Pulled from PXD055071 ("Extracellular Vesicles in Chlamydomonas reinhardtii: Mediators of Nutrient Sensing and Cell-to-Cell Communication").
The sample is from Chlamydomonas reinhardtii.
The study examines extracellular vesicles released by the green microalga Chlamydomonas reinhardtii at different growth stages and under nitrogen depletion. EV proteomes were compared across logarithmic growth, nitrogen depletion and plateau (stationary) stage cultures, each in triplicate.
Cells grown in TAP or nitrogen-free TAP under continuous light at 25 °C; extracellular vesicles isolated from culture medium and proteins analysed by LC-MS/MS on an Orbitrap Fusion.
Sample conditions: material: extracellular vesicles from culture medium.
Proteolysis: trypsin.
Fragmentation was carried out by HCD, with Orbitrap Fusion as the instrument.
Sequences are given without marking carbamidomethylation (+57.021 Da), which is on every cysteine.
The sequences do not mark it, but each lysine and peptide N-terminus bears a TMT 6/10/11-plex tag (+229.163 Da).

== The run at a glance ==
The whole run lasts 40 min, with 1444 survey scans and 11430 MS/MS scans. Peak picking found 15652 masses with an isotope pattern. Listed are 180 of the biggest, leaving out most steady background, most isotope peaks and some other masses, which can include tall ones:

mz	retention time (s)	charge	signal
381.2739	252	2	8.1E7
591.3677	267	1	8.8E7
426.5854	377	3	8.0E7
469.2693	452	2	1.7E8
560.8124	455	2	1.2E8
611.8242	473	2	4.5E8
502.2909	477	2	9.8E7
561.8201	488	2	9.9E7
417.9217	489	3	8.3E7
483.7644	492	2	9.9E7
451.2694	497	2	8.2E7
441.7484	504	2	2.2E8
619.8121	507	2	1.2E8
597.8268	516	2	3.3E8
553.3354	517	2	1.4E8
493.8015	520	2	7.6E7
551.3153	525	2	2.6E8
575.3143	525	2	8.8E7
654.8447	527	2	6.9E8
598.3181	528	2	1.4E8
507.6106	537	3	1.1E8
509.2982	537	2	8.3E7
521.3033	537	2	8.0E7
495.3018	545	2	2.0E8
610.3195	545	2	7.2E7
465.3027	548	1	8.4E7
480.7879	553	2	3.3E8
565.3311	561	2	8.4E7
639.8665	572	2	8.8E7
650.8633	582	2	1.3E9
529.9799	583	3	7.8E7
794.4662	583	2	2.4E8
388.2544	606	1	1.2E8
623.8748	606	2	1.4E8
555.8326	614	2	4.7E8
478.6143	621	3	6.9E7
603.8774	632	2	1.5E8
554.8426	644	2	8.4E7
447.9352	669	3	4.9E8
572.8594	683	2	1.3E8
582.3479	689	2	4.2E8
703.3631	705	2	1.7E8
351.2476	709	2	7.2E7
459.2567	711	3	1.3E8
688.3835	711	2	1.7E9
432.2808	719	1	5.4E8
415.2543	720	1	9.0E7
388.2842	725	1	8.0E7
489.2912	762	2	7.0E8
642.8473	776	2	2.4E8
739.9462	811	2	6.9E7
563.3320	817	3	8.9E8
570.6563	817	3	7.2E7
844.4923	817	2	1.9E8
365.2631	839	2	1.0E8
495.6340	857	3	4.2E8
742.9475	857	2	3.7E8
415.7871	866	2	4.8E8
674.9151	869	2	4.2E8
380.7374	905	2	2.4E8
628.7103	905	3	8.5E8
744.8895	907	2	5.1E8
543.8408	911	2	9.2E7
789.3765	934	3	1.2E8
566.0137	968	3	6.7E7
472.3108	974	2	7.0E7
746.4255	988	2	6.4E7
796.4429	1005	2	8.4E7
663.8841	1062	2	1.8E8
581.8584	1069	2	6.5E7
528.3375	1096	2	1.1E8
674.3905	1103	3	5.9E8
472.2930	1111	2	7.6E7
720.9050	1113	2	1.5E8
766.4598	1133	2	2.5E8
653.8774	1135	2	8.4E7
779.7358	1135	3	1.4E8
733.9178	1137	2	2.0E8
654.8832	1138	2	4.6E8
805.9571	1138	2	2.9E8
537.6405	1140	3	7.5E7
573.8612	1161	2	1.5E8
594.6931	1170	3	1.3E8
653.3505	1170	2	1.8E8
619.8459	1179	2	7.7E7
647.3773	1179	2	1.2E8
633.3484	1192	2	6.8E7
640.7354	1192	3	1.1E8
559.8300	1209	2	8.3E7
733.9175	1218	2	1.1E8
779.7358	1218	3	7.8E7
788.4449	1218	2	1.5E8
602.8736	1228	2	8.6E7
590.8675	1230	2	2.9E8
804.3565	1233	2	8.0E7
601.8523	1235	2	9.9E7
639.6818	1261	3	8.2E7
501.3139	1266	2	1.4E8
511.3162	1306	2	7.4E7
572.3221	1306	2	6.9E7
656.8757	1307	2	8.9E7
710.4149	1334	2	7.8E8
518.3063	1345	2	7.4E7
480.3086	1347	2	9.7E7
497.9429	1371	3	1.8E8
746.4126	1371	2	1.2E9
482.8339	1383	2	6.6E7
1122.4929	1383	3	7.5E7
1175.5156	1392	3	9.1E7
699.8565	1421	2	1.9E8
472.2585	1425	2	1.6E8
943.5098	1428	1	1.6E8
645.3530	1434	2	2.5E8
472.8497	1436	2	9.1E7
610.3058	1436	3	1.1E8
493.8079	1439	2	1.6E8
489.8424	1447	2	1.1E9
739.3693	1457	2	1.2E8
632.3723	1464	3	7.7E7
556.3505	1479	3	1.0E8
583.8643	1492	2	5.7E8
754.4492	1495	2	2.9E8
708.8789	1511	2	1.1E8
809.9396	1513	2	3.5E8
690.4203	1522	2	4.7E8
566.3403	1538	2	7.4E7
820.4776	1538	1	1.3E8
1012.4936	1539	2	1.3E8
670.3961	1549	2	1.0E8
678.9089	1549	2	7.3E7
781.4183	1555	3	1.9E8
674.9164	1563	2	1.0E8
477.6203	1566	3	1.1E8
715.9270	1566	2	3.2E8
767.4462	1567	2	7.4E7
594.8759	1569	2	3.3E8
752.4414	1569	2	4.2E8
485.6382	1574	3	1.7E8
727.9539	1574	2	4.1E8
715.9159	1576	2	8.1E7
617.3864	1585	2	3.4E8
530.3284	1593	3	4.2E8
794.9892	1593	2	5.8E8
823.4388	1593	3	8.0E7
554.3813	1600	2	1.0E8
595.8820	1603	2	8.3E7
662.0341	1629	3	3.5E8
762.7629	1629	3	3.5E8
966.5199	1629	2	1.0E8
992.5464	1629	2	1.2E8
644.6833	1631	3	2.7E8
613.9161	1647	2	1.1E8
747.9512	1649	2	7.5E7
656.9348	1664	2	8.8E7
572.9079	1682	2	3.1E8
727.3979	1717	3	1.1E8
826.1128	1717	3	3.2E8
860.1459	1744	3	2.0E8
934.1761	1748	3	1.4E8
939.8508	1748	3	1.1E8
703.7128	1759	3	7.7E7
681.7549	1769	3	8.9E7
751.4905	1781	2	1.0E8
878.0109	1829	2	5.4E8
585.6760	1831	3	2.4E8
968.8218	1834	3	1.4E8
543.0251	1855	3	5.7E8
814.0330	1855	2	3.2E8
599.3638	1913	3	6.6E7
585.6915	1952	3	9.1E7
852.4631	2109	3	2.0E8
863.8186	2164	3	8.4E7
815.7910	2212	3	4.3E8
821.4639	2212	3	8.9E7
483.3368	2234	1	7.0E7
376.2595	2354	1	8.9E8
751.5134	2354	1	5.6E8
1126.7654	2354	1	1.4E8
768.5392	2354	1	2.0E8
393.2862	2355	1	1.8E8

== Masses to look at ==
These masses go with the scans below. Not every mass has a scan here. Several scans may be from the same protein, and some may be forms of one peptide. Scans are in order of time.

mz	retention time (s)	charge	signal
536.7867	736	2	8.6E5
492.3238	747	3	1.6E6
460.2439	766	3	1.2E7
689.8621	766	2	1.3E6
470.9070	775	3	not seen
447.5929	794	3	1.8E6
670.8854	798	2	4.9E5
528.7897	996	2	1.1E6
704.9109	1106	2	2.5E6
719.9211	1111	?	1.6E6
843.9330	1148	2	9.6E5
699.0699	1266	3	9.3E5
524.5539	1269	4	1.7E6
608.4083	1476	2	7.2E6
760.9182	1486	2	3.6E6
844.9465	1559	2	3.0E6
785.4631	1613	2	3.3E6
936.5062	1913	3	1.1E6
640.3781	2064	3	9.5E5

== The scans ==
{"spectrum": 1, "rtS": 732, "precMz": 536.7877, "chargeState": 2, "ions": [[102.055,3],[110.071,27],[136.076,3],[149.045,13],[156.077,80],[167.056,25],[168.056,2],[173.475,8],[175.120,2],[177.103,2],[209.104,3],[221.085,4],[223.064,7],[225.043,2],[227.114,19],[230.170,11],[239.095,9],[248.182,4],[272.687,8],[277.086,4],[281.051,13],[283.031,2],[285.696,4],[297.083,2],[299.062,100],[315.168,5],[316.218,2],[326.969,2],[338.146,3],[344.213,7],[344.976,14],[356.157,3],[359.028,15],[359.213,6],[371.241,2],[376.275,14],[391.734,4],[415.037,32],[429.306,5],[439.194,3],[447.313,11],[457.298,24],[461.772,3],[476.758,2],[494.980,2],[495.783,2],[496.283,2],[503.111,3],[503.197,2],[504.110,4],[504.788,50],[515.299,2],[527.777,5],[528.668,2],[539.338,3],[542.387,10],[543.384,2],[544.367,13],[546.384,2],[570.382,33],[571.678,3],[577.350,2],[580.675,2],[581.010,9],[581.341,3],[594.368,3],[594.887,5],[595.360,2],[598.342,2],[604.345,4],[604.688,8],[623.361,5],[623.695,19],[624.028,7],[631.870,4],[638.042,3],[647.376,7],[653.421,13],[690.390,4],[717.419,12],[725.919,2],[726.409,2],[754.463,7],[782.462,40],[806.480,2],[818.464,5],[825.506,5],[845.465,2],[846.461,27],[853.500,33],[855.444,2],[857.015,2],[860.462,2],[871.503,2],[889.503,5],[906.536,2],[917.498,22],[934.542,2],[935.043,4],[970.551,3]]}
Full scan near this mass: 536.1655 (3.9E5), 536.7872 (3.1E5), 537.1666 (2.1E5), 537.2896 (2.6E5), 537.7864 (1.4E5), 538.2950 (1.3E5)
Putative peptide: NLIM(ox)EAH
Estimated confidence: 0.99
Other possibilities: -
From: L-amino acid oxidase catalytic subunit M[alpha] (LAO1, O04923)
Marked peaks: 156.077 y1, 227.114 y2, 356.157 y3, 503.197 y4, 344.213 b1, 457.298 b2, 570.382 b3, 717.419 b4, 846.461 b5, 917.498 b6, 209.104 y2-18, 338.146 y3-18, 439.194 y4-64, 653.421 b4-64, 782.462 b5-64, 853.500 b6-64, 316.218 a1, 429.306 a2, 542.387 a3, 818.464 a5, 889.503 a6, 504.788 p-64(2+), 527.777 p-18(2+), 102.055 imm E, 110.071 imm H, 230.170 intact tag

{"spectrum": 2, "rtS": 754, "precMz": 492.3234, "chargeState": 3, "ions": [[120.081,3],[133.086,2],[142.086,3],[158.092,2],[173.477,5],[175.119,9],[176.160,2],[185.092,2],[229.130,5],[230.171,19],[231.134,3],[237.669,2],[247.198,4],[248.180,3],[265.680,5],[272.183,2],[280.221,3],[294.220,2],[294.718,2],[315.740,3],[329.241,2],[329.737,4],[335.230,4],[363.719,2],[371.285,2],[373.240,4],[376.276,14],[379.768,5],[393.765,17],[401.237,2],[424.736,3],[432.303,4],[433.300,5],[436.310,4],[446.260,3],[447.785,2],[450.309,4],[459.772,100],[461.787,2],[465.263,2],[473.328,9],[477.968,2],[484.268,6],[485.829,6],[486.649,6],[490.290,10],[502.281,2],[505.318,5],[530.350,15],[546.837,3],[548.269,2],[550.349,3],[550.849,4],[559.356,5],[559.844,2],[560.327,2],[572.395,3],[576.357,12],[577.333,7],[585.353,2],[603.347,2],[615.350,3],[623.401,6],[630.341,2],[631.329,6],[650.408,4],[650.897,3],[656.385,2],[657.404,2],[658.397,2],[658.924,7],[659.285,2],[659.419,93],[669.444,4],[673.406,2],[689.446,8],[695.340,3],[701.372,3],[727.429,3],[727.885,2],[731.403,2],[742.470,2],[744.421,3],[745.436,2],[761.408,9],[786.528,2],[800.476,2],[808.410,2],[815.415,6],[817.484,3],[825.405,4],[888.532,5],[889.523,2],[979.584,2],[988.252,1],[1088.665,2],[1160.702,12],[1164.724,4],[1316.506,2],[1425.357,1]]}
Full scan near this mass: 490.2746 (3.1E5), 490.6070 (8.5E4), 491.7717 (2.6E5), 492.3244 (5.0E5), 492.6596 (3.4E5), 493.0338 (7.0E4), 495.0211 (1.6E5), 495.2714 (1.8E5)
Putative peptide: KAQLAEK
Estimated confidence: 0.98
Other possibilities: -
From: Uncharacterized protein (CHLRE_16g659950v5, A8J8M5)
Marked peaks: 376.276 y1, 505.318 y2, 576.357 y3, 689.446 y4, 888.532 y6, 294.220 b1(2+), 329.737 b2(2+), 786.528 b3, 393.765 b3(2+), 450.309 b4(2+), 485.829 b5(2+), 550.349 b6(2+), 800.476 y5-17, 486.649 p-17(3+), 230.171 intact tag, 550.849 b6(2+) iso1

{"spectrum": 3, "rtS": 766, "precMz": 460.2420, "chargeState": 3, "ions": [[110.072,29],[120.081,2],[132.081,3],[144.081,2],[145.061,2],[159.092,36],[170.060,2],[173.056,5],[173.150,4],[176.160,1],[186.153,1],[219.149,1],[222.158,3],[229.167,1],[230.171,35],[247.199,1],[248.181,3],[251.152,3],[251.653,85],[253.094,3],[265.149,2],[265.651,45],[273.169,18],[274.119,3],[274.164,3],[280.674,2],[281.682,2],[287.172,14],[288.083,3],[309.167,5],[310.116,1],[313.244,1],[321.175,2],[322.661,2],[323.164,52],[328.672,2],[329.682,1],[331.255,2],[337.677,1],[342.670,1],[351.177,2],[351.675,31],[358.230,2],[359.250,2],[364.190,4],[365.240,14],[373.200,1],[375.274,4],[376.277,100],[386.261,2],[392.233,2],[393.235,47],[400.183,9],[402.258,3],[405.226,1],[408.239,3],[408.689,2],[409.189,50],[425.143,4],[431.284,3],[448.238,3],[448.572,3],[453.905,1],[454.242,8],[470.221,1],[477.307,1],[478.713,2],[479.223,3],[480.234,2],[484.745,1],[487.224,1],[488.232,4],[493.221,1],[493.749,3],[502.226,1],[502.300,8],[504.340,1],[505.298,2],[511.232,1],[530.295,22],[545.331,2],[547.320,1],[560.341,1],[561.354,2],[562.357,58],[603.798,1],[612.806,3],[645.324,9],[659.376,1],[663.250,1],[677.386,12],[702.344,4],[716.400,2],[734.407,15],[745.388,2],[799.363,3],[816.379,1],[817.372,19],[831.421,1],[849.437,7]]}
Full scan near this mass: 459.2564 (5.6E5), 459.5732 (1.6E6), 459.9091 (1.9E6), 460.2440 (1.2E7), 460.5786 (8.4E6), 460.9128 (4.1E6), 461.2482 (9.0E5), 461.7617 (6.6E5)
Putative peptide: YHDGDWK
Estimated confidence: 0.98
Other possibilities: -
From: L-amino acid oxidase catalytic subunit M[alpha] (LAO1, O04923)
Marked peaks: 376.277 y1, 562.357 y2, 281.682 y2(2+), 677.386 y3, 734.407 y4, 849.437 y5, 493.749 y6(2+), 393.235 b1, 530.295 b2, 265.651 b2(2+), 645.324 b3, 323.164 b3(2+), 702.344 b4, 351.675 b4(2+), 817.372 b5, 409.189 b5(2+), 502.226 b6(2+), 359.250 y1-17, 545.331 y2-17, 273.169 y2-17(2+), 659.376 y3-18, 716.400 y4-18, 831.421 y5-18, 484.745 y6-18(2+), 342.670 b4-18(2+), 799.363 b5-18, 400.183 b5-18(2+), 493.221 b6-18(2+), 365.240 a1, 502.300 a2, 454.242 p-18(3+), 145.061 internal-DG-28, 173.056 internal-DG, 253.094 internal-HD, 288.083 internal-DGD, 310.116 internal-HDG, 425.143 internal-HDGD, 110.072 imm H, 159.092 imm W, 230.171 intact tag

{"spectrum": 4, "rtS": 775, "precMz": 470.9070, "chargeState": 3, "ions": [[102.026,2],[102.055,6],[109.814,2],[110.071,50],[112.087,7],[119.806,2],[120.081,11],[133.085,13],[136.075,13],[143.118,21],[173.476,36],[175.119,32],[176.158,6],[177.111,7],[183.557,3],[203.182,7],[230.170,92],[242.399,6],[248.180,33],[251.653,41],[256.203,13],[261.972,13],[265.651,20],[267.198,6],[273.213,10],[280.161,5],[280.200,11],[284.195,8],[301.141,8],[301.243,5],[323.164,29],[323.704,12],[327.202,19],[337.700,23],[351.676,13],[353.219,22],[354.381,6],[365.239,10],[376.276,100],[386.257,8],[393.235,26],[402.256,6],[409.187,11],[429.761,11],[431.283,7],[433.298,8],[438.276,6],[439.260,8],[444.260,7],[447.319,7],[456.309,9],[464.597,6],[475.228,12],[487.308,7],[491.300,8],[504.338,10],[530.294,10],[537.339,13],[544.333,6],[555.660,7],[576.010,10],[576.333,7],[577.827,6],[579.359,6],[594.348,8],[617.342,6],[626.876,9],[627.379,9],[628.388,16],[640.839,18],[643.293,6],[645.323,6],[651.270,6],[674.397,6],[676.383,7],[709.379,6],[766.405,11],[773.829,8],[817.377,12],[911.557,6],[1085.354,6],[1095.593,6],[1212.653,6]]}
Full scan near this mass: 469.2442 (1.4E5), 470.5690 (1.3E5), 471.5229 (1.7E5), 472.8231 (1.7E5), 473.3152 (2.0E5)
Relative to scan 3, the neutral mass is about 31.99 Da heavier. The peaks in common include that scan's b2, b2(2+), b3, b3(2+), b4(2+), b5, b5(2+) and y1. Shifted by that mass: scan 3's y2 to 594.348, y3 to 709.379, y4 to 766.405.
Putative peptide: YHDGDW(diox)K
Estimated confidence: 0.90
Other possibilities: -
From: L-amino acid oxidase catalytic subunit M[alpha] (LAO1, O04923)
Marked peaks: 376.276 y1, 594.348 y2, 709.379 y3, 766.405 y4, 393.235 b1, 530.294 b2, 265.651 b2(2+), 645.323 b3, 323.164 b3(2+), 351.676 b4(2+), 817.377 b5, 409.187 b5(2+), 576.333 y2-18, 365.239 a1, 110.071 imm H, 136.075 imm Y, 230.170 intact tag

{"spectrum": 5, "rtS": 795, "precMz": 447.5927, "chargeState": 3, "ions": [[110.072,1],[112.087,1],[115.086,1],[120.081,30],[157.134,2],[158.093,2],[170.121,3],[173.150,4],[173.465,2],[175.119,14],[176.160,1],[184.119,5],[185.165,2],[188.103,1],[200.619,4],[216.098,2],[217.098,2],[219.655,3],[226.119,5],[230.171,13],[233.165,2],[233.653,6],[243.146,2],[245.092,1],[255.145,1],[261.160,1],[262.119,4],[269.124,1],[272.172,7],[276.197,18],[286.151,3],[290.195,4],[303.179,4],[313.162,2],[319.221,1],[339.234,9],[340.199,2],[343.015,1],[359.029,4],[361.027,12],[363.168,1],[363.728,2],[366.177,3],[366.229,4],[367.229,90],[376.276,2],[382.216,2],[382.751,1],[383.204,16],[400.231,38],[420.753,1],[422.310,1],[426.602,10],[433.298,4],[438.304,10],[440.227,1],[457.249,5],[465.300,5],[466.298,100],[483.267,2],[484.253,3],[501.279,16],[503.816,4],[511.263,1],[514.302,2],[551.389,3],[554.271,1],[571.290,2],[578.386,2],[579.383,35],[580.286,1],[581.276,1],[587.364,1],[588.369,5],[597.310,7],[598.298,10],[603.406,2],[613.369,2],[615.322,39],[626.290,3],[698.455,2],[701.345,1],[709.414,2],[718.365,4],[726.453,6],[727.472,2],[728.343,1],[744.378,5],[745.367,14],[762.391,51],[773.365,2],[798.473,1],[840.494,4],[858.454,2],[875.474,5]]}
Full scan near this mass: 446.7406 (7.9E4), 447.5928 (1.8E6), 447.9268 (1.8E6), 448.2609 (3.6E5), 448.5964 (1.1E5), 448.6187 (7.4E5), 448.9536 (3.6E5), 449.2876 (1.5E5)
Putative peptide: HVIFNTPQR
Estimated confidence: 0.99
Other possibilities: -
From: L-amino acid oxidase catalytic subunit M[alpha] (LAO1, O04923)
Marked peaks: 175.119 y1, 303.179 y2, 400.231 y3, 200.619 y3(2+), 501.279 y4, 615.322 y5, 762.391 y6, 875.474 y7, 367.229 b1, 184.119 b1(2+), 466.298 b2, 233.653 b2(2+), 579.383 b3, 290.195 b3(2+), 726.453 b4, 363.728 b4(2+), 840.494 b5, 420.753 b5(2+), 158.093 y1-17, 286.151 y2-17, 383.204 y3-17, 483.267 y4-18, 484.253 y4-17, 597.310 y5-18, 598.298 y5-17, 744.378 y6-18, 745.367 y6-17, 858.454 y7-17, 339.234 a1, 438.304 a2, 551.389 a3, 698.455 a4, 188.103 internal-NT-28, 216.098 internal-NT, 226.119 internal-PQ, 233.165 internal-IF-28, 261.160 internal-IF, 262.119 internal-FN, 363.168 internal-FNT, 110.072 imm H, 112.087 imm R-17, 120.081 imm F, 230.171 intact tag

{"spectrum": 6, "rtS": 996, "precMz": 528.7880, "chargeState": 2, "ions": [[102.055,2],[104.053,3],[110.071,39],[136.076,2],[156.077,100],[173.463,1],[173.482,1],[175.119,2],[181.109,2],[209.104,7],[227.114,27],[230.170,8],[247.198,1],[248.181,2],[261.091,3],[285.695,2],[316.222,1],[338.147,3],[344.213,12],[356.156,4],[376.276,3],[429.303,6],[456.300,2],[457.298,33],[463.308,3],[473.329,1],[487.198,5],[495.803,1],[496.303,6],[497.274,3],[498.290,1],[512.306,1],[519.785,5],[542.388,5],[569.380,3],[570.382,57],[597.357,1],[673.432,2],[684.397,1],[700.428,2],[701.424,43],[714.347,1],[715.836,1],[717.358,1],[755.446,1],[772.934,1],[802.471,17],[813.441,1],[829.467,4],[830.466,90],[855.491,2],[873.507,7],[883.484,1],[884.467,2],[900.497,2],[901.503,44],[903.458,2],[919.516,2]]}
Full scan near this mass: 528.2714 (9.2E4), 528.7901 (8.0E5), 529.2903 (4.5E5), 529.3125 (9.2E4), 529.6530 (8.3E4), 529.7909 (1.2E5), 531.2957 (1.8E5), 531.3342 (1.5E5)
Relative to scan 1, this peptide measures about 16.00 Da lighter. Shared peaks include scan 1's b1, b2, b3, y1, y2 and y3. Shifted by that mass: scan 1's b4 to 701.424, b5 to 830.466, b6 to 901.503, y4 to 487.198.
Putative peptide: NLIMEAH
Estimated confidence: 0.99
Other possibilities: -
From: L-amino acid oxidase catalytic subunit M[alpha] (LAO1, O04923)
Marked peaks: 156.077 y1, 227.114 y2, 356.156 y3, 487.198 y4, 344.213 b1, 457.298 b2, 570.382 b3, 701.424 b4, 830.466 b5, 901.503 b6, 209.104 y2-18, 338.147 y3-18, 684.397 b4-17, 813.441 b5-17, 883.484 b6-18, 316.222 a1, 429.303 a2, 542.388 a3, 673.432 a4, 802.471 a5, 873.507 a6, 519.785 p-18(2+), 261.091 internal-ME, 102.055 imm E, 104.053 imm M, 110.071 imm H, 230.170 intact tag

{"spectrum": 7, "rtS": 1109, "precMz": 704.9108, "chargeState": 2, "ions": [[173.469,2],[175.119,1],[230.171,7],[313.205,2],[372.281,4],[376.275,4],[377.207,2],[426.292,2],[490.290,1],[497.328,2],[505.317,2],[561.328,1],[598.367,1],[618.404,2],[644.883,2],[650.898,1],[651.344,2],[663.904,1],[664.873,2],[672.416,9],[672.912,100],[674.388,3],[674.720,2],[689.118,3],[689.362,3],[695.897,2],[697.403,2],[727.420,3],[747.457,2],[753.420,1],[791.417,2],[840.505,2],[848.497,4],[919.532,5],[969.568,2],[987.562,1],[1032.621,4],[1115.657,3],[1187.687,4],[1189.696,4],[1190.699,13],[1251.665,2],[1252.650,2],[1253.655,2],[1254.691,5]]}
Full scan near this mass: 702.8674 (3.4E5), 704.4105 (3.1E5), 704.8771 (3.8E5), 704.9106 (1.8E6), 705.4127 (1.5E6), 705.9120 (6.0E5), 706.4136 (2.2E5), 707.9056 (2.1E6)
Putative peptide: M(ox)IATEIEK
Estimated confidence: 0.90
Other possibilities: -
From: formate C-acetyltransferase (pfl, Q1RS83)
Marked peaks: 376.275 y1, 505.317 y2, 618.404 y3, 747.457 y4, 848.497 y5, 919.532 y6, 1032.621 y7, 377.207 b1, 490.290 b2, 561.328 b3, 791.417 b5, 426.292 b2-64, 497.328 b3-64, 727.420 b5-64, 840.505 b6-64, 672.912 p-64(2+), 695.897 p-18(2+), 230.171 intact tag

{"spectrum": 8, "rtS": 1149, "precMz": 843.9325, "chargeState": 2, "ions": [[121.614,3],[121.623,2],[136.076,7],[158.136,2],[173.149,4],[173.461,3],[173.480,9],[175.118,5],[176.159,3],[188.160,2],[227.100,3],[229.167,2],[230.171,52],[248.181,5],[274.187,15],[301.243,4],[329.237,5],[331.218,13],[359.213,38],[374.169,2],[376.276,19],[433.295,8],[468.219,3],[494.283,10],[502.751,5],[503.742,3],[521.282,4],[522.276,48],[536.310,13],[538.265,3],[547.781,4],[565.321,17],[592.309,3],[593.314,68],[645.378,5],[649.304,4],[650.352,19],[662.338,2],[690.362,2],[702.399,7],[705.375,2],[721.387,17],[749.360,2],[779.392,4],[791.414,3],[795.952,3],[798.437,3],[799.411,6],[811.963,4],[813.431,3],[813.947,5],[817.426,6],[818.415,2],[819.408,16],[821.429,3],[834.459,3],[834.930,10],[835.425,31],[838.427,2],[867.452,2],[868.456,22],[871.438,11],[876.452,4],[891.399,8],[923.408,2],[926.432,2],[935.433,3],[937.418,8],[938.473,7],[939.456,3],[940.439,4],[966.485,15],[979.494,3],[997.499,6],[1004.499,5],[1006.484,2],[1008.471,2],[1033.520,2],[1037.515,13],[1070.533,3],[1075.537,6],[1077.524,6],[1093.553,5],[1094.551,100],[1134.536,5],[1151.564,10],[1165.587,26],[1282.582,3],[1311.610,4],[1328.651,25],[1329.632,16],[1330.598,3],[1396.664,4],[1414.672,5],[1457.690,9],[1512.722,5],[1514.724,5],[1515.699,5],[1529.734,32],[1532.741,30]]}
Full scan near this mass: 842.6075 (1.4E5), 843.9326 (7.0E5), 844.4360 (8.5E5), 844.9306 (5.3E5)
Putative peptide: EYAPEFANCK
Estimated confidence: 0.99
Other possibilities: -
From: Uncharacterized protein (CHLRE_03g196900v5, A8IWT7)
Marked peaks: 376.276 y1, 536.310 y2, 650.352 y3, 721.387 y4, 868.456 y5, 997.499 y6, 1094.551 y7, 547.781 y7(2+), 1165.587 y8, 1328.651 y9, 359.213 b1, 522.276 b2, 593.314 b3, 690.362 b4, 819.408 b5, 966.485 b6, 1037.515 b7, 1151.564 b8, 979.494 y6-18, 1077.524 y7-17, 1134.536 b8-17, 331.218 a1, 494.283 a2, 565.321 a3, 791.414 a5, 834.930 p-18(2+), 835.425 p-17(2+), 374.169 internal-PEF, 136.076 imm Y, 230.171 intact tag

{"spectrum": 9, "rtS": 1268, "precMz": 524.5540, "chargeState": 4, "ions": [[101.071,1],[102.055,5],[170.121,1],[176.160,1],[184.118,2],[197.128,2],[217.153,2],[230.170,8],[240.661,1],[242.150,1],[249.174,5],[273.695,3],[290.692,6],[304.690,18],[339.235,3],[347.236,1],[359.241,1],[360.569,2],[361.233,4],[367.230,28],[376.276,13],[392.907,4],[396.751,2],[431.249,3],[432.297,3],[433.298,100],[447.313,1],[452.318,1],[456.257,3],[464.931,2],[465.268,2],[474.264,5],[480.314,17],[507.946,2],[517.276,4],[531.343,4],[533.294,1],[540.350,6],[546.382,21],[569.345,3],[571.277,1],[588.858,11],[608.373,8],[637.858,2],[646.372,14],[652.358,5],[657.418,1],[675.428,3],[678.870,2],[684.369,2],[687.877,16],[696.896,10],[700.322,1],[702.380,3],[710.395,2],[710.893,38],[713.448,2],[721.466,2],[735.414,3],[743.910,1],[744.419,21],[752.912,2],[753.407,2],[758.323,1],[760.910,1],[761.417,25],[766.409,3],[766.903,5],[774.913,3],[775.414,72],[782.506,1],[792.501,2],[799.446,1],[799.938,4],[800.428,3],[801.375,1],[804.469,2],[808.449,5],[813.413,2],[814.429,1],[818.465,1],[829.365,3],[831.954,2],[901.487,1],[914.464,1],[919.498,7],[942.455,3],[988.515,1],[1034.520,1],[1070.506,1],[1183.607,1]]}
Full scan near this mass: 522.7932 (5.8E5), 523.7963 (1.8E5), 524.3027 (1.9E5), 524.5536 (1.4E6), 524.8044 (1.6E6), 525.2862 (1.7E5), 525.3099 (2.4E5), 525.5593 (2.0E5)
Putative peptide: HIQLAIRN(deam)DEELGK
Estimated confidence: 0.99
Other possibilities: -
From: Histone H2A (H2A-II, P50567)
Marked peaks: 376.276 y1, 433.298 y2, 217.153 y2(2+), 546.382 y3, 273.695 y3(2+), 675.428 y4, 804.469 y5, 919.498 y6, 1034.520 y7, 652.358 y9(2+), 687.877 y10(2+), 744.419 y11(2+), 808.449 y12(2+), 367.230 b1, 184.118 b1(2+), 480.314 b2, 240.661 b2(2+), 608.373 b3, 304.690 b3(2+), 361.233 b4(2+), 792.501 b5, 396.751 b5(2+), 531.343 b7(2+), 588.858 b8(2+), 392.907 b8(3+), 646.372 b9(2+), 431.249 b9(3+), 710.893 b10(2+), 474.264 b10(3+), 775.414 b11(2+), 517.276 b11(3+), 831.954 b12(2+), 657.418 y4-18, 901.487 y6-18, 678.870 y10-18(2+), 735.414 y11-18(2+), 799.446 y12-18(2+), 799.938 y12-17(2+), 637.858 b9-17(2+), 702.380 b10-17(2+), 766.409 b11-18(2+), 766.903 b11-17(2+), 339.235 a1, 452.318 a2, 242.150 internal-IQ, 456.257 internal-AIRN(deam), 101.071 imm Q, 102.055 imm E, 230.170 intact tag

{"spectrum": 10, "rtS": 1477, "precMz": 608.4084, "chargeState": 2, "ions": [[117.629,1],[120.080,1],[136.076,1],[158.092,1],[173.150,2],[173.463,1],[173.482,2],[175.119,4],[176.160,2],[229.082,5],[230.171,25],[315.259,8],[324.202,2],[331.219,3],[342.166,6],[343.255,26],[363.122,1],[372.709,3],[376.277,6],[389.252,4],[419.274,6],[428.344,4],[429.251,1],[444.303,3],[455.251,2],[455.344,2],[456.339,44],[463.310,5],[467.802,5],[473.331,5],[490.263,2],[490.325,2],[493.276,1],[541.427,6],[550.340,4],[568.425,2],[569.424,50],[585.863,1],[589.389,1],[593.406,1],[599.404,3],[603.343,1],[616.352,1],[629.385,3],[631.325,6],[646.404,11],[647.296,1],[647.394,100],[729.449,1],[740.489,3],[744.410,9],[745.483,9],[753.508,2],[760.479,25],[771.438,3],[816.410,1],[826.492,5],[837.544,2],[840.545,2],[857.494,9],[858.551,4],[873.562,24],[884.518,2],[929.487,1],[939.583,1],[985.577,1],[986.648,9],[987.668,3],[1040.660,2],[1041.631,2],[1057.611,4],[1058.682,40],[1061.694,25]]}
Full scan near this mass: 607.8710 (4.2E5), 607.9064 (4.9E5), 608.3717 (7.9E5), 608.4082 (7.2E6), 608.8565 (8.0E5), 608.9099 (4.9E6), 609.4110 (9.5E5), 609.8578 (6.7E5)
Putative peptide: LLLPSSK
Estimated confidence: 0.99
Other possibilities: -
From: Uncharacterized protein (CHLRE_16g659950v5, A8J8M5)
Marked peaks: 376.277 y1, 463.310 y2, 550.340 y3, 647.394 y4, 324.202 y4(2+), 760.479 y5, 873.562 y6, 343.255 b1, 456.339 b2, 569.424 b3, 753.508 b5, 840.545 b6, 629.385 y4-18, 315.259 a1, 428.344 a2, 541.427 a3, 599.404 p-18(2+), 230.171 intact tag

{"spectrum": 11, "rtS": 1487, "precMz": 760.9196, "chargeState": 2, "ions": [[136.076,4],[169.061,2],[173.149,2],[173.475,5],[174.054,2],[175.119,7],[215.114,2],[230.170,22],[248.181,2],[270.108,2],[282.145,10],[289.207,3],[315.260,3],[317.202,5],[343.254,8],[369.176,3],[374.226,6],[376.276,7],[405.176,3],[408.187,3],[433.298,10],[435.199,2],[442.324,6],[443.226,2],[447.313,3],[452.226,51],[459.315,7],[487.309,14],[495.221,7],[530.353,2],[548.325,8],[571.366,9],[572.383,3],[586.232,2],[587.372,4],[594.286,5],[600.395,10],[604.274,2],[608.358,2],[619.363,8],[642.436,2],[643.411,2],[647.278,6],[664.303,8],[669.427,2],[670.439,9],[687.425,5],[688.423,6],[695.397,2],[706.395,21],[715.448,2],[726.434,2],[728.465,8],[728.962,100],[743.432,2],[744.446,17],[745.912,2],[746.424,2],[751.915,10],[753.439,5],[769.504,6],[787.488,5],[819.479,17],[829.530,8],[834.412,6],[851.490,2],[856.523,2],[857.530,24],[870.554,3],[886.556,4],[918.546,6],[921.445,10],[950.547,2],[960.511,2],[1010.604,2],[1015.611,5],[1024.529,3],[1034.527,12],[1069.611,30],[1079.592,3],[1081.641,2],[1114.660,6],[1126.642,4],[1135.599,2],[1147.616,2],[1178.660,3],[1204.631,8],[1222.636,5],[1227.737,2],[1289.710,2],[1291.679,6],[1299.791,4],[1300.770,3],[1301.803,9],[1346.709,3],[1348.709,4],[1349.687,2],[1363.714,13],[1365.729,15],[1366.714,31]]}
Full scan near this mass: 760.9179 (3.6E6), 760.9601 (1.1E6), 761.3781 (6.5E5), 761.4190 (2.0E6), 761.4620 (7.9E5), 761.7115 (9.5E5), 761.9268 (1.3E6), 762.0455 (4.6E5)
Putative peptide: SGILSGLPDGYGR
Estimated confidence: 0.99
Other possibilities: -
From: formate C-acetyltransferase (pfl, Q1RS83)
Marked peaks: 175.119 y1, 452.226 y4, 664.303 y6, 834.412 y8, 921.445 y9, 1034.527 y10, 1147.616 y11, 1204.631 y12, 317.202 b1, 374.226 b2, 487.309 b3, 600.395 b4, 687.425 b5, 744.446 b6, 857.530 b7, 1069.611 b9, 1126.642 b10, 1346.709 b12, 215.114 y2-17, 435.199 y4-17, 647.278 y6-17, 726.434 b6-18, 289.207 a1, 459.315 a3, 751.915 p-18(2+), 270.108 internal-PDG, 136.076 imm Y, 230.170 intact tag
Further peaks fit a co-eluting peptide: LVEVVTGM(ox)AK (2+), giving 376.276 y1, 442.324 b2, 447.313 y2, 571.366 b3, 670.439 b4, 769.504 b5, 851.490 y6, 870.554 b6, 1079.592 y8, 1178.660 y9

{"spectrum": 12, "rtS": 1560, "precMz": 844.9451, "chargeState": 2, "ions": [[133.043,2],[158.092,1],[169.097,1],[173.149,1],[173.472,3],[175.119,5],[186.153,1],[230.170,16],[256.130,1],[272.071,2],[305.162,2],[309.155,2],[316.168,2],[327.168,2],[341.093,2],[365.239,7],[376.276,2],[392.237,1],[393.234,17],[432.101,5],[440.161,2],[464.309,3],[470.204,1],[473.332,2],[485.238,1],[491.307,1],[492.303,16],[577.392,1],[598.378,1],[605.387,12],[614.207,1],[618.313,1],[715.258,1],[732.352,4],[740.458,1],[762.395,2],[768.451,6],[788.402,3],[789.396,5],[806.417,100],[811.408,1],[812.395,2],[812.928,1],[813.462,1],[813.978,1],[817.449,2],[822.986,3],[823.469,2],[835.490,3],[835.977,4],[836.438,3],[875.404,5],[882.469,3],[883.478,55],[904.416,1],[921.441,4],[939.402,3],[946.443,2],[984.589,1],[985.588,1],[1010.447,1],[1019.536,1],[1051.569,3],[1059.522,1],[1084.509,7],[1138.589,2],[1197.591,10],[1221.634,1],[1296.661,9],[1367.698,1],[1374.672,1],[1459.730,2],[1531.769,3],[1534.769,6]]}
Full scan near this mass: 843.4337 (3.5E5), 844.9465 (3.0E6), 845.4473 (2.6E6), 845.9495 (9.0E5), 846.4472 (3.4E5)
Putative peptide: YVLYDPASTQFR
Estimated confidence: 0.99
Other possibilities: -
From: L-amino acid oxidase catalytic subunit M[alpha] (LAO1, O04923)
Marked peaks: 175.119 y1, 806.417 y7, 921.441 y8, 1084.509 y9, 1197.591 y10, 1296.661 y11, 393.234 b1, 492.303 b2, 605.387 b3, 768.451 b4, 883.478 b5, 1051.569 b7, 1367.698 b10, 158.092 y1-17, 305.162 y2-17, 788.402 y7-18, 789.396 y7-17, 904.416 y8-17, 1221.634 b9-18, 365.239 a1, 464.309 a2, 577.392 a3, 740.458 a4, 836.438 p-17(2+), 169.097 internal-PA, 256.130 internal-PAS, 485.238 internal-PASTQ, 230.170 intact tag

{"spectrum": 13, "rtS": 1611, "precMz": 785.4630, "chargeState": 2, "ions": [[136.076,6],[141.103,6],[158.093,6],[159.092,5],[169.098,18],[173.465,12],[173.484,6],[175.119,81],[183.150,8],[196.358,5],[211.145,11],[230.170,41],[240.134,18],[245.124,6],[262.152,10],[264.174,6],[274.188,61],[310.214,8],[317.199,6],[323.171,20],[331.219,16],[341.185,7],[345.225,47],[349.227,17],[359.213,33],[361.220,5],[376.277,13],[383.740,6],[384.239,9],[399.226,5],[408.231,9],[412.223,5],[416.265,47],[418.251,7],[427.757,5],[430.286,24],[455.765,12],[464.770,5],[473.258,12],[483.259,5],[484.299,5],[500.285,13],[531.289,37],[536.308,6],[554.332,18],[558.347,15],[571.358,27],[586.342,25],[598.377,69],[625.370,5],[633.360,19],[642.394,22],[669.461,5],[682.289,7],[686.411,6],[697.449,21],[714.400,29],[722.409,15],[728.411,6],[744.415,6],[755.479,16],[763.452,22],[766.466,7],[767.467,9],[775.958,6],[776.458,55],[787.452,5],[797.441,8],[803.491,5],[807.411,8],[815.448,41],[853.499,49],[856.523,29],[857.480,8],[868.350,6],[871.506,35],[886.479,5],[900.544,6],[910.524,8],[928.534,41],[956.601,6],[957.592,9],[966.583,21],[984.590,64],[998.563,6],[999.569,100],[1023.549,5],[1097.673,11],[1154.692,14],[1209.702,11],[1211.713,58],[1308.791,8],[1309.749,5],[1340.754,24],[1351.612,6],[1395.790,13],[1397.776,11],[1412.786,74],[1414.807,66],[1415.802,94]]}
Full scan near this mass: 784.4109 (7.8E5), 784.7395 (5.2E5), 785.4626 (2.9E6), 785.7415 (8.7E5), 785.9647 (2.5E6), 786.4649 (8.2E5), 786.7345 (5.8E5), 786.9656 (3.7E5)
Putative peptide: EGGLQTLAPLVSR
Estimated confidence: 0.99
Other possibilities: -
From: Uncharacterized protein (CHLRE_11g467611v5, A0A2K3D7F6)
Marked peaks: 175.119 y1, 262.152 y2, 361.220 y3, 571.358 y5, 642.394 y6, 755.479 y7, 856.523 y8, 984.590 y9, 1097.673 y10, 1154.692 y11, 1211.713 y12, 359.213 b1, 473.258 b3, 586.342 b4, 714.400 b5, 815.448 b6, 928.534 b7, 999.569 b8, 1209.702 b10, 158.093 y1-17, 245.124 y2-17, 554.332 y5-17, 625.370 y6-17, 966.583 y9-18, 797.441 b6-18, 910.524 b7-18, 331.219 a1, 558.347 a4, 787.452 a6, 776.458 p-18(2+), 141.103 internal-AP-28, 169.098 internal-AP, 183.150 internal-PL-28, 211.145 internal-PL, 310.214 internal-PLV, 230.170 intact tag

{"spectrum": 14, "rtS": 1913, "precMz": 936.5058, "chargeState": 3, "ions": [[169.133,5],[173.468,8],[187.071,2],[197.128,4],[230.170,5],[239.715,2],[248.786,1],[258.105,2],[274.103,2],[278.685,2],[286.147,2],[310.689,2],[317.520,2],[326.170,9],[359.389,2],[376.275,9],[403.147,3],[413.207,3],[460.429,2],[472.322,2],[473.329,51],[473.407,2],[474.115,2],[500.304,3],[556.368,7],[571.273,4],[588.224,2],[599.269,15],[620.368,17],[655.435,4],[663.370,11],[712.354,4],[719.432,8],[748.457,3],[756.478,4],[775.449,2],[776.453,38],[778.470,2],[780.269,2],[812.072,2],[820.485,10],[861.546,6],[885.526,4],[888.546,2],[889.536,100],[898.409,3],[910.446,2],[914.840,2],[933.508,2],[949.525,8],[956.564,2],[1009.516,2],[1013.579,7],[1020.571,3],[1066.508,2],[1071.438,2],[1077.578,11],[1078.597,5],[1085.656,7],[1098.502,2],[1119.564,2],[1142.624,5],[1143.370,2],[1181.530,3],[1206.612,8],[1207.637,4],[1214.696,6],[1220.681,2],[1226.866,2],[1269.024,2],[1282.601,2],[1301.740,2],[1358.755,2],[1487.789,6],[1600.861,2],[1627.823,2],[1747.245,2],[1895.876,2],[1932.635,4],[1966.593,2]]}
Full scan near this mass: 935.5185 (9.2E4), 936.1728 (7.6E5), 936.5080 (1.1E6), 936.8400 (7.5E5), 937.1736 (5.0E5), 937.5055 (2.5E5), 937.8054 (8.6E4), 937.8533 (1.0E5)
Putative peptide: VGNYLIPVESGEIEGAETVM(ox)PK selected as M+1
Estimated confidence: 0.99
Other possibilities: -
From: L-amino acid oxidase catalytic subunit M[alpha] (LAO1, O04923)
Marked peaks: 376.275 y1, 473.329 y2, 620.368 y3, 310.689 y3(2+), 719.432 y4, 820.485 y5, 949.525 y6, 1020.571 y7, 1077.578 y8, 1206.612 y9, 500.304 b3, 663.370 b4, 776.453 b5, 889.536 b6, 1085.656 b8, 1214.696 b9, 1301.740 b10, 1358.755 b11, 1487.789 b12, 1600.861 b13, 556.368 y3-64, 278.685 y3-64(2+), 655.435 y4-64, 756.478 y5-64, 885.526 y6-64, 956.564 y7-64, 1013.579 y8-64, 1142.624 y9-64, 748.457 a5, 861.546 a6, 914.840 p-64(3+), 169.133 internal-PV-28, 187.071 internal-GE, 197.128 internal-PV, 274.103 internal-ESG, 326.170 internal-PVE, 403.147 internal-ESGE, 413.207 internal-PVES, 599.269 internal-PVESGE, 230.170 intact tag

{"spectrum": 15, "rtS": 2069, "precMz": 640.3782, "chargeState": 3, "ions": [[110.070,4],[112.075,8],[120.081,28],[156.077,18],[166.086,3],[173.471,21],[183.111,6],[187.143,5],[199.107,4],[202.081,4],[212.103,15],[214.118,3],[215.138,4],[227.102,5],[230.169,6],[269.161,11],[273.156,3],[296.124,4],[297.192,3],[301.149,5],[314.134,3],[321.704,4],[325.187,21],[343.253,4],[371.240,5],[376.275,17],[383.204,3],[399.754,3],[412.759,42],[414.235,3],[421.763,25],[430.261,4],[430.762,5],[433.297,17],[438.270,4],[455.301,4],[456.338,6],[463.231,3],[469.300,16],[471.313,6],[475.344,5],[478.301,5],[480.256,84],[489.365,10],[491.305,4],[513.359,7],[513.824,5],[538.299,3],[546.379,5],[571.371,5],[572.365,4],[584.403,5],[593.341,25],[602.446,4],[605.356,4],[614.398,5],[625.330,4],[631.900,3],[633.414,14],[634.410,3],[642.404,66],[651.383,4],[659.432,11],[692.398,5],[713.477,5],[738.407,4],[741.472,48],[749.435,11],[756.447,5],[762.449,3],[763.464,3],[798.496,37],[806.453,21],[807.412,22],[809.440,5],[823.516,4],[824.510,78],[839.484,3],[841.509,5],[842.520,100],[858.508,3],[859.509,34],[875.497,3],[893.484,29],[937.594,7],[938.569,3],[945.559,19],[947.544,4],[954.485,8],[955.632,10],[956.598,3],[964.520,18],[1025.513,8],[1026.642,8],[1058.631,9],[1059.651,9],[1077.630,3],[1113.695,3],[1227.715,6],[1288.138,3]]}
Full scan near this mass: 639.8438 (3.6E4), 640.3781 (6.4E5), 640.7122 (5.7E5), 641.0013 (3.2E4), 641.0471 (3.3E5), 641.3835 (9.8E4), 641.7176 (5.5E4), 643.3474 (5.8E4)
Putative peptide: LLGEVTIASGGVLPNIH
Estimated confidence: 0.99
Other possibilities: -
From: Histone H2A (H2A-II, P50567)
Marked peaks: 156.077 y1, 269.161 y2, 383.204 y3, 480.256 y4, 593.341 y5, 749.435 y7, 806.453 y8, 893.484 y9, 964.520 y10, 343.253 b1, 456.338 b2, 513.359 b3, 642.404 b4, 741.472 b5, 842.520 b6, 1026.642 b8, 1227.715 b11, 463.231 y4-17, 824.510 b6-18, 937.594 b7-18, 713.477 a5, 187.143 internal-TI-28, 202.081 internal-SGG, 212.103 internal-PN, 214.118 internal-GGV, 215.138 internal-TI, 301.149 internal-SGGV, 325.187 internal-LPN, 438.270 internal-LPNI, 110.070 imm H, 230.169 intact tag

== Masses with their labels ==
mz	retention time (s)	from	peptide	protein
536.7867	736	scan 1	NLIM(ox)EAH	LAO1
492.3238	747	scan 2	KAQLAEK	Uncharacterized protein (A8J8M5)
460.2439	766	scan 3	YHDGDWK	LAO1
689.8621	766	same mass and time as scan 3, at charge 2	YHDGDWK	LAO1
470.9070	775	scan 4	YHDGDW(diox)K	LAO1
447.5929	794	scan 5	HVIFNTPQR	LAO1
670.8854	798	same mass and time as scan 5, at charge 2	HVIFNTPQR	LAO1
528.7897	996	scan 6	NLIMEAH	LAO1
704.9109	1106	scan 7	M(ox)IATEIEK	pfl
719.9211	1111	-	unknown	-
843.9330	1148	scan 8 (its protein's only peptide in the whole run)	EYAPEFANCK	Uncharacterized protein (A8IWT7) (rests on one peptide)
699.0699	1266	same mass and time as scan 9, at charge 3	HIQLAIRN(deam)DEELGK	H2A-II
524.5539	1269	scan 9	HIQLAIRN(deam)DEELGK	H2A-II
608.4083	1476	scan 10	LLLPSSK	Uncharacterized protein (A8J8M5)
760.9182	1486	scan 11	SGILSGLPDGYGR	pfl
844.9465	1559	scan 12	YVLYDPASTQFR	LAO1
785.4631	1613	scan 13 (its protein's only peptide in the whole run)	EGGLQTLAPLVSR	Uncharacterized protein (A0A2K3D7F6) (rests on one peptide)
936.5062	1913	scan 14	VGNYLIPVESGEIEGAETVM(ox)PK selected as M+1	LAO1
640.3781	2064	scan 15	LLGEVTIASGGVLPNIH	H2A-II

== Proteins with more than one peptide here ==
- Scans 1, 3, 4, 5, 6, 12 and 14: 5 peptides of L-amino acid oxidase catalytic subunit M[alpha] (LAO1, O04923). These scans cover residues 29-50, 134-145, 214-222, 299-305 and 374-380 of its 560 residues.
- Scans 2 and 10: 2 peptides of Uncharacterized protein (CHLRE_16g659950v5, A8J8M5). These scans cover residues 461-467 and 667-673 of its 673 residues.
- Scans 7 and 11: 2 peptides of formate C-acetyltransferase (pfl, Q1RS83). These scans cover residues 161-168 and 262-274 of its 852 residues.
- Scans 9 and 15: 2 peptides of Histone H2A (H2A-II, P50567). These scans cover residues 82-112 of its 129 residues.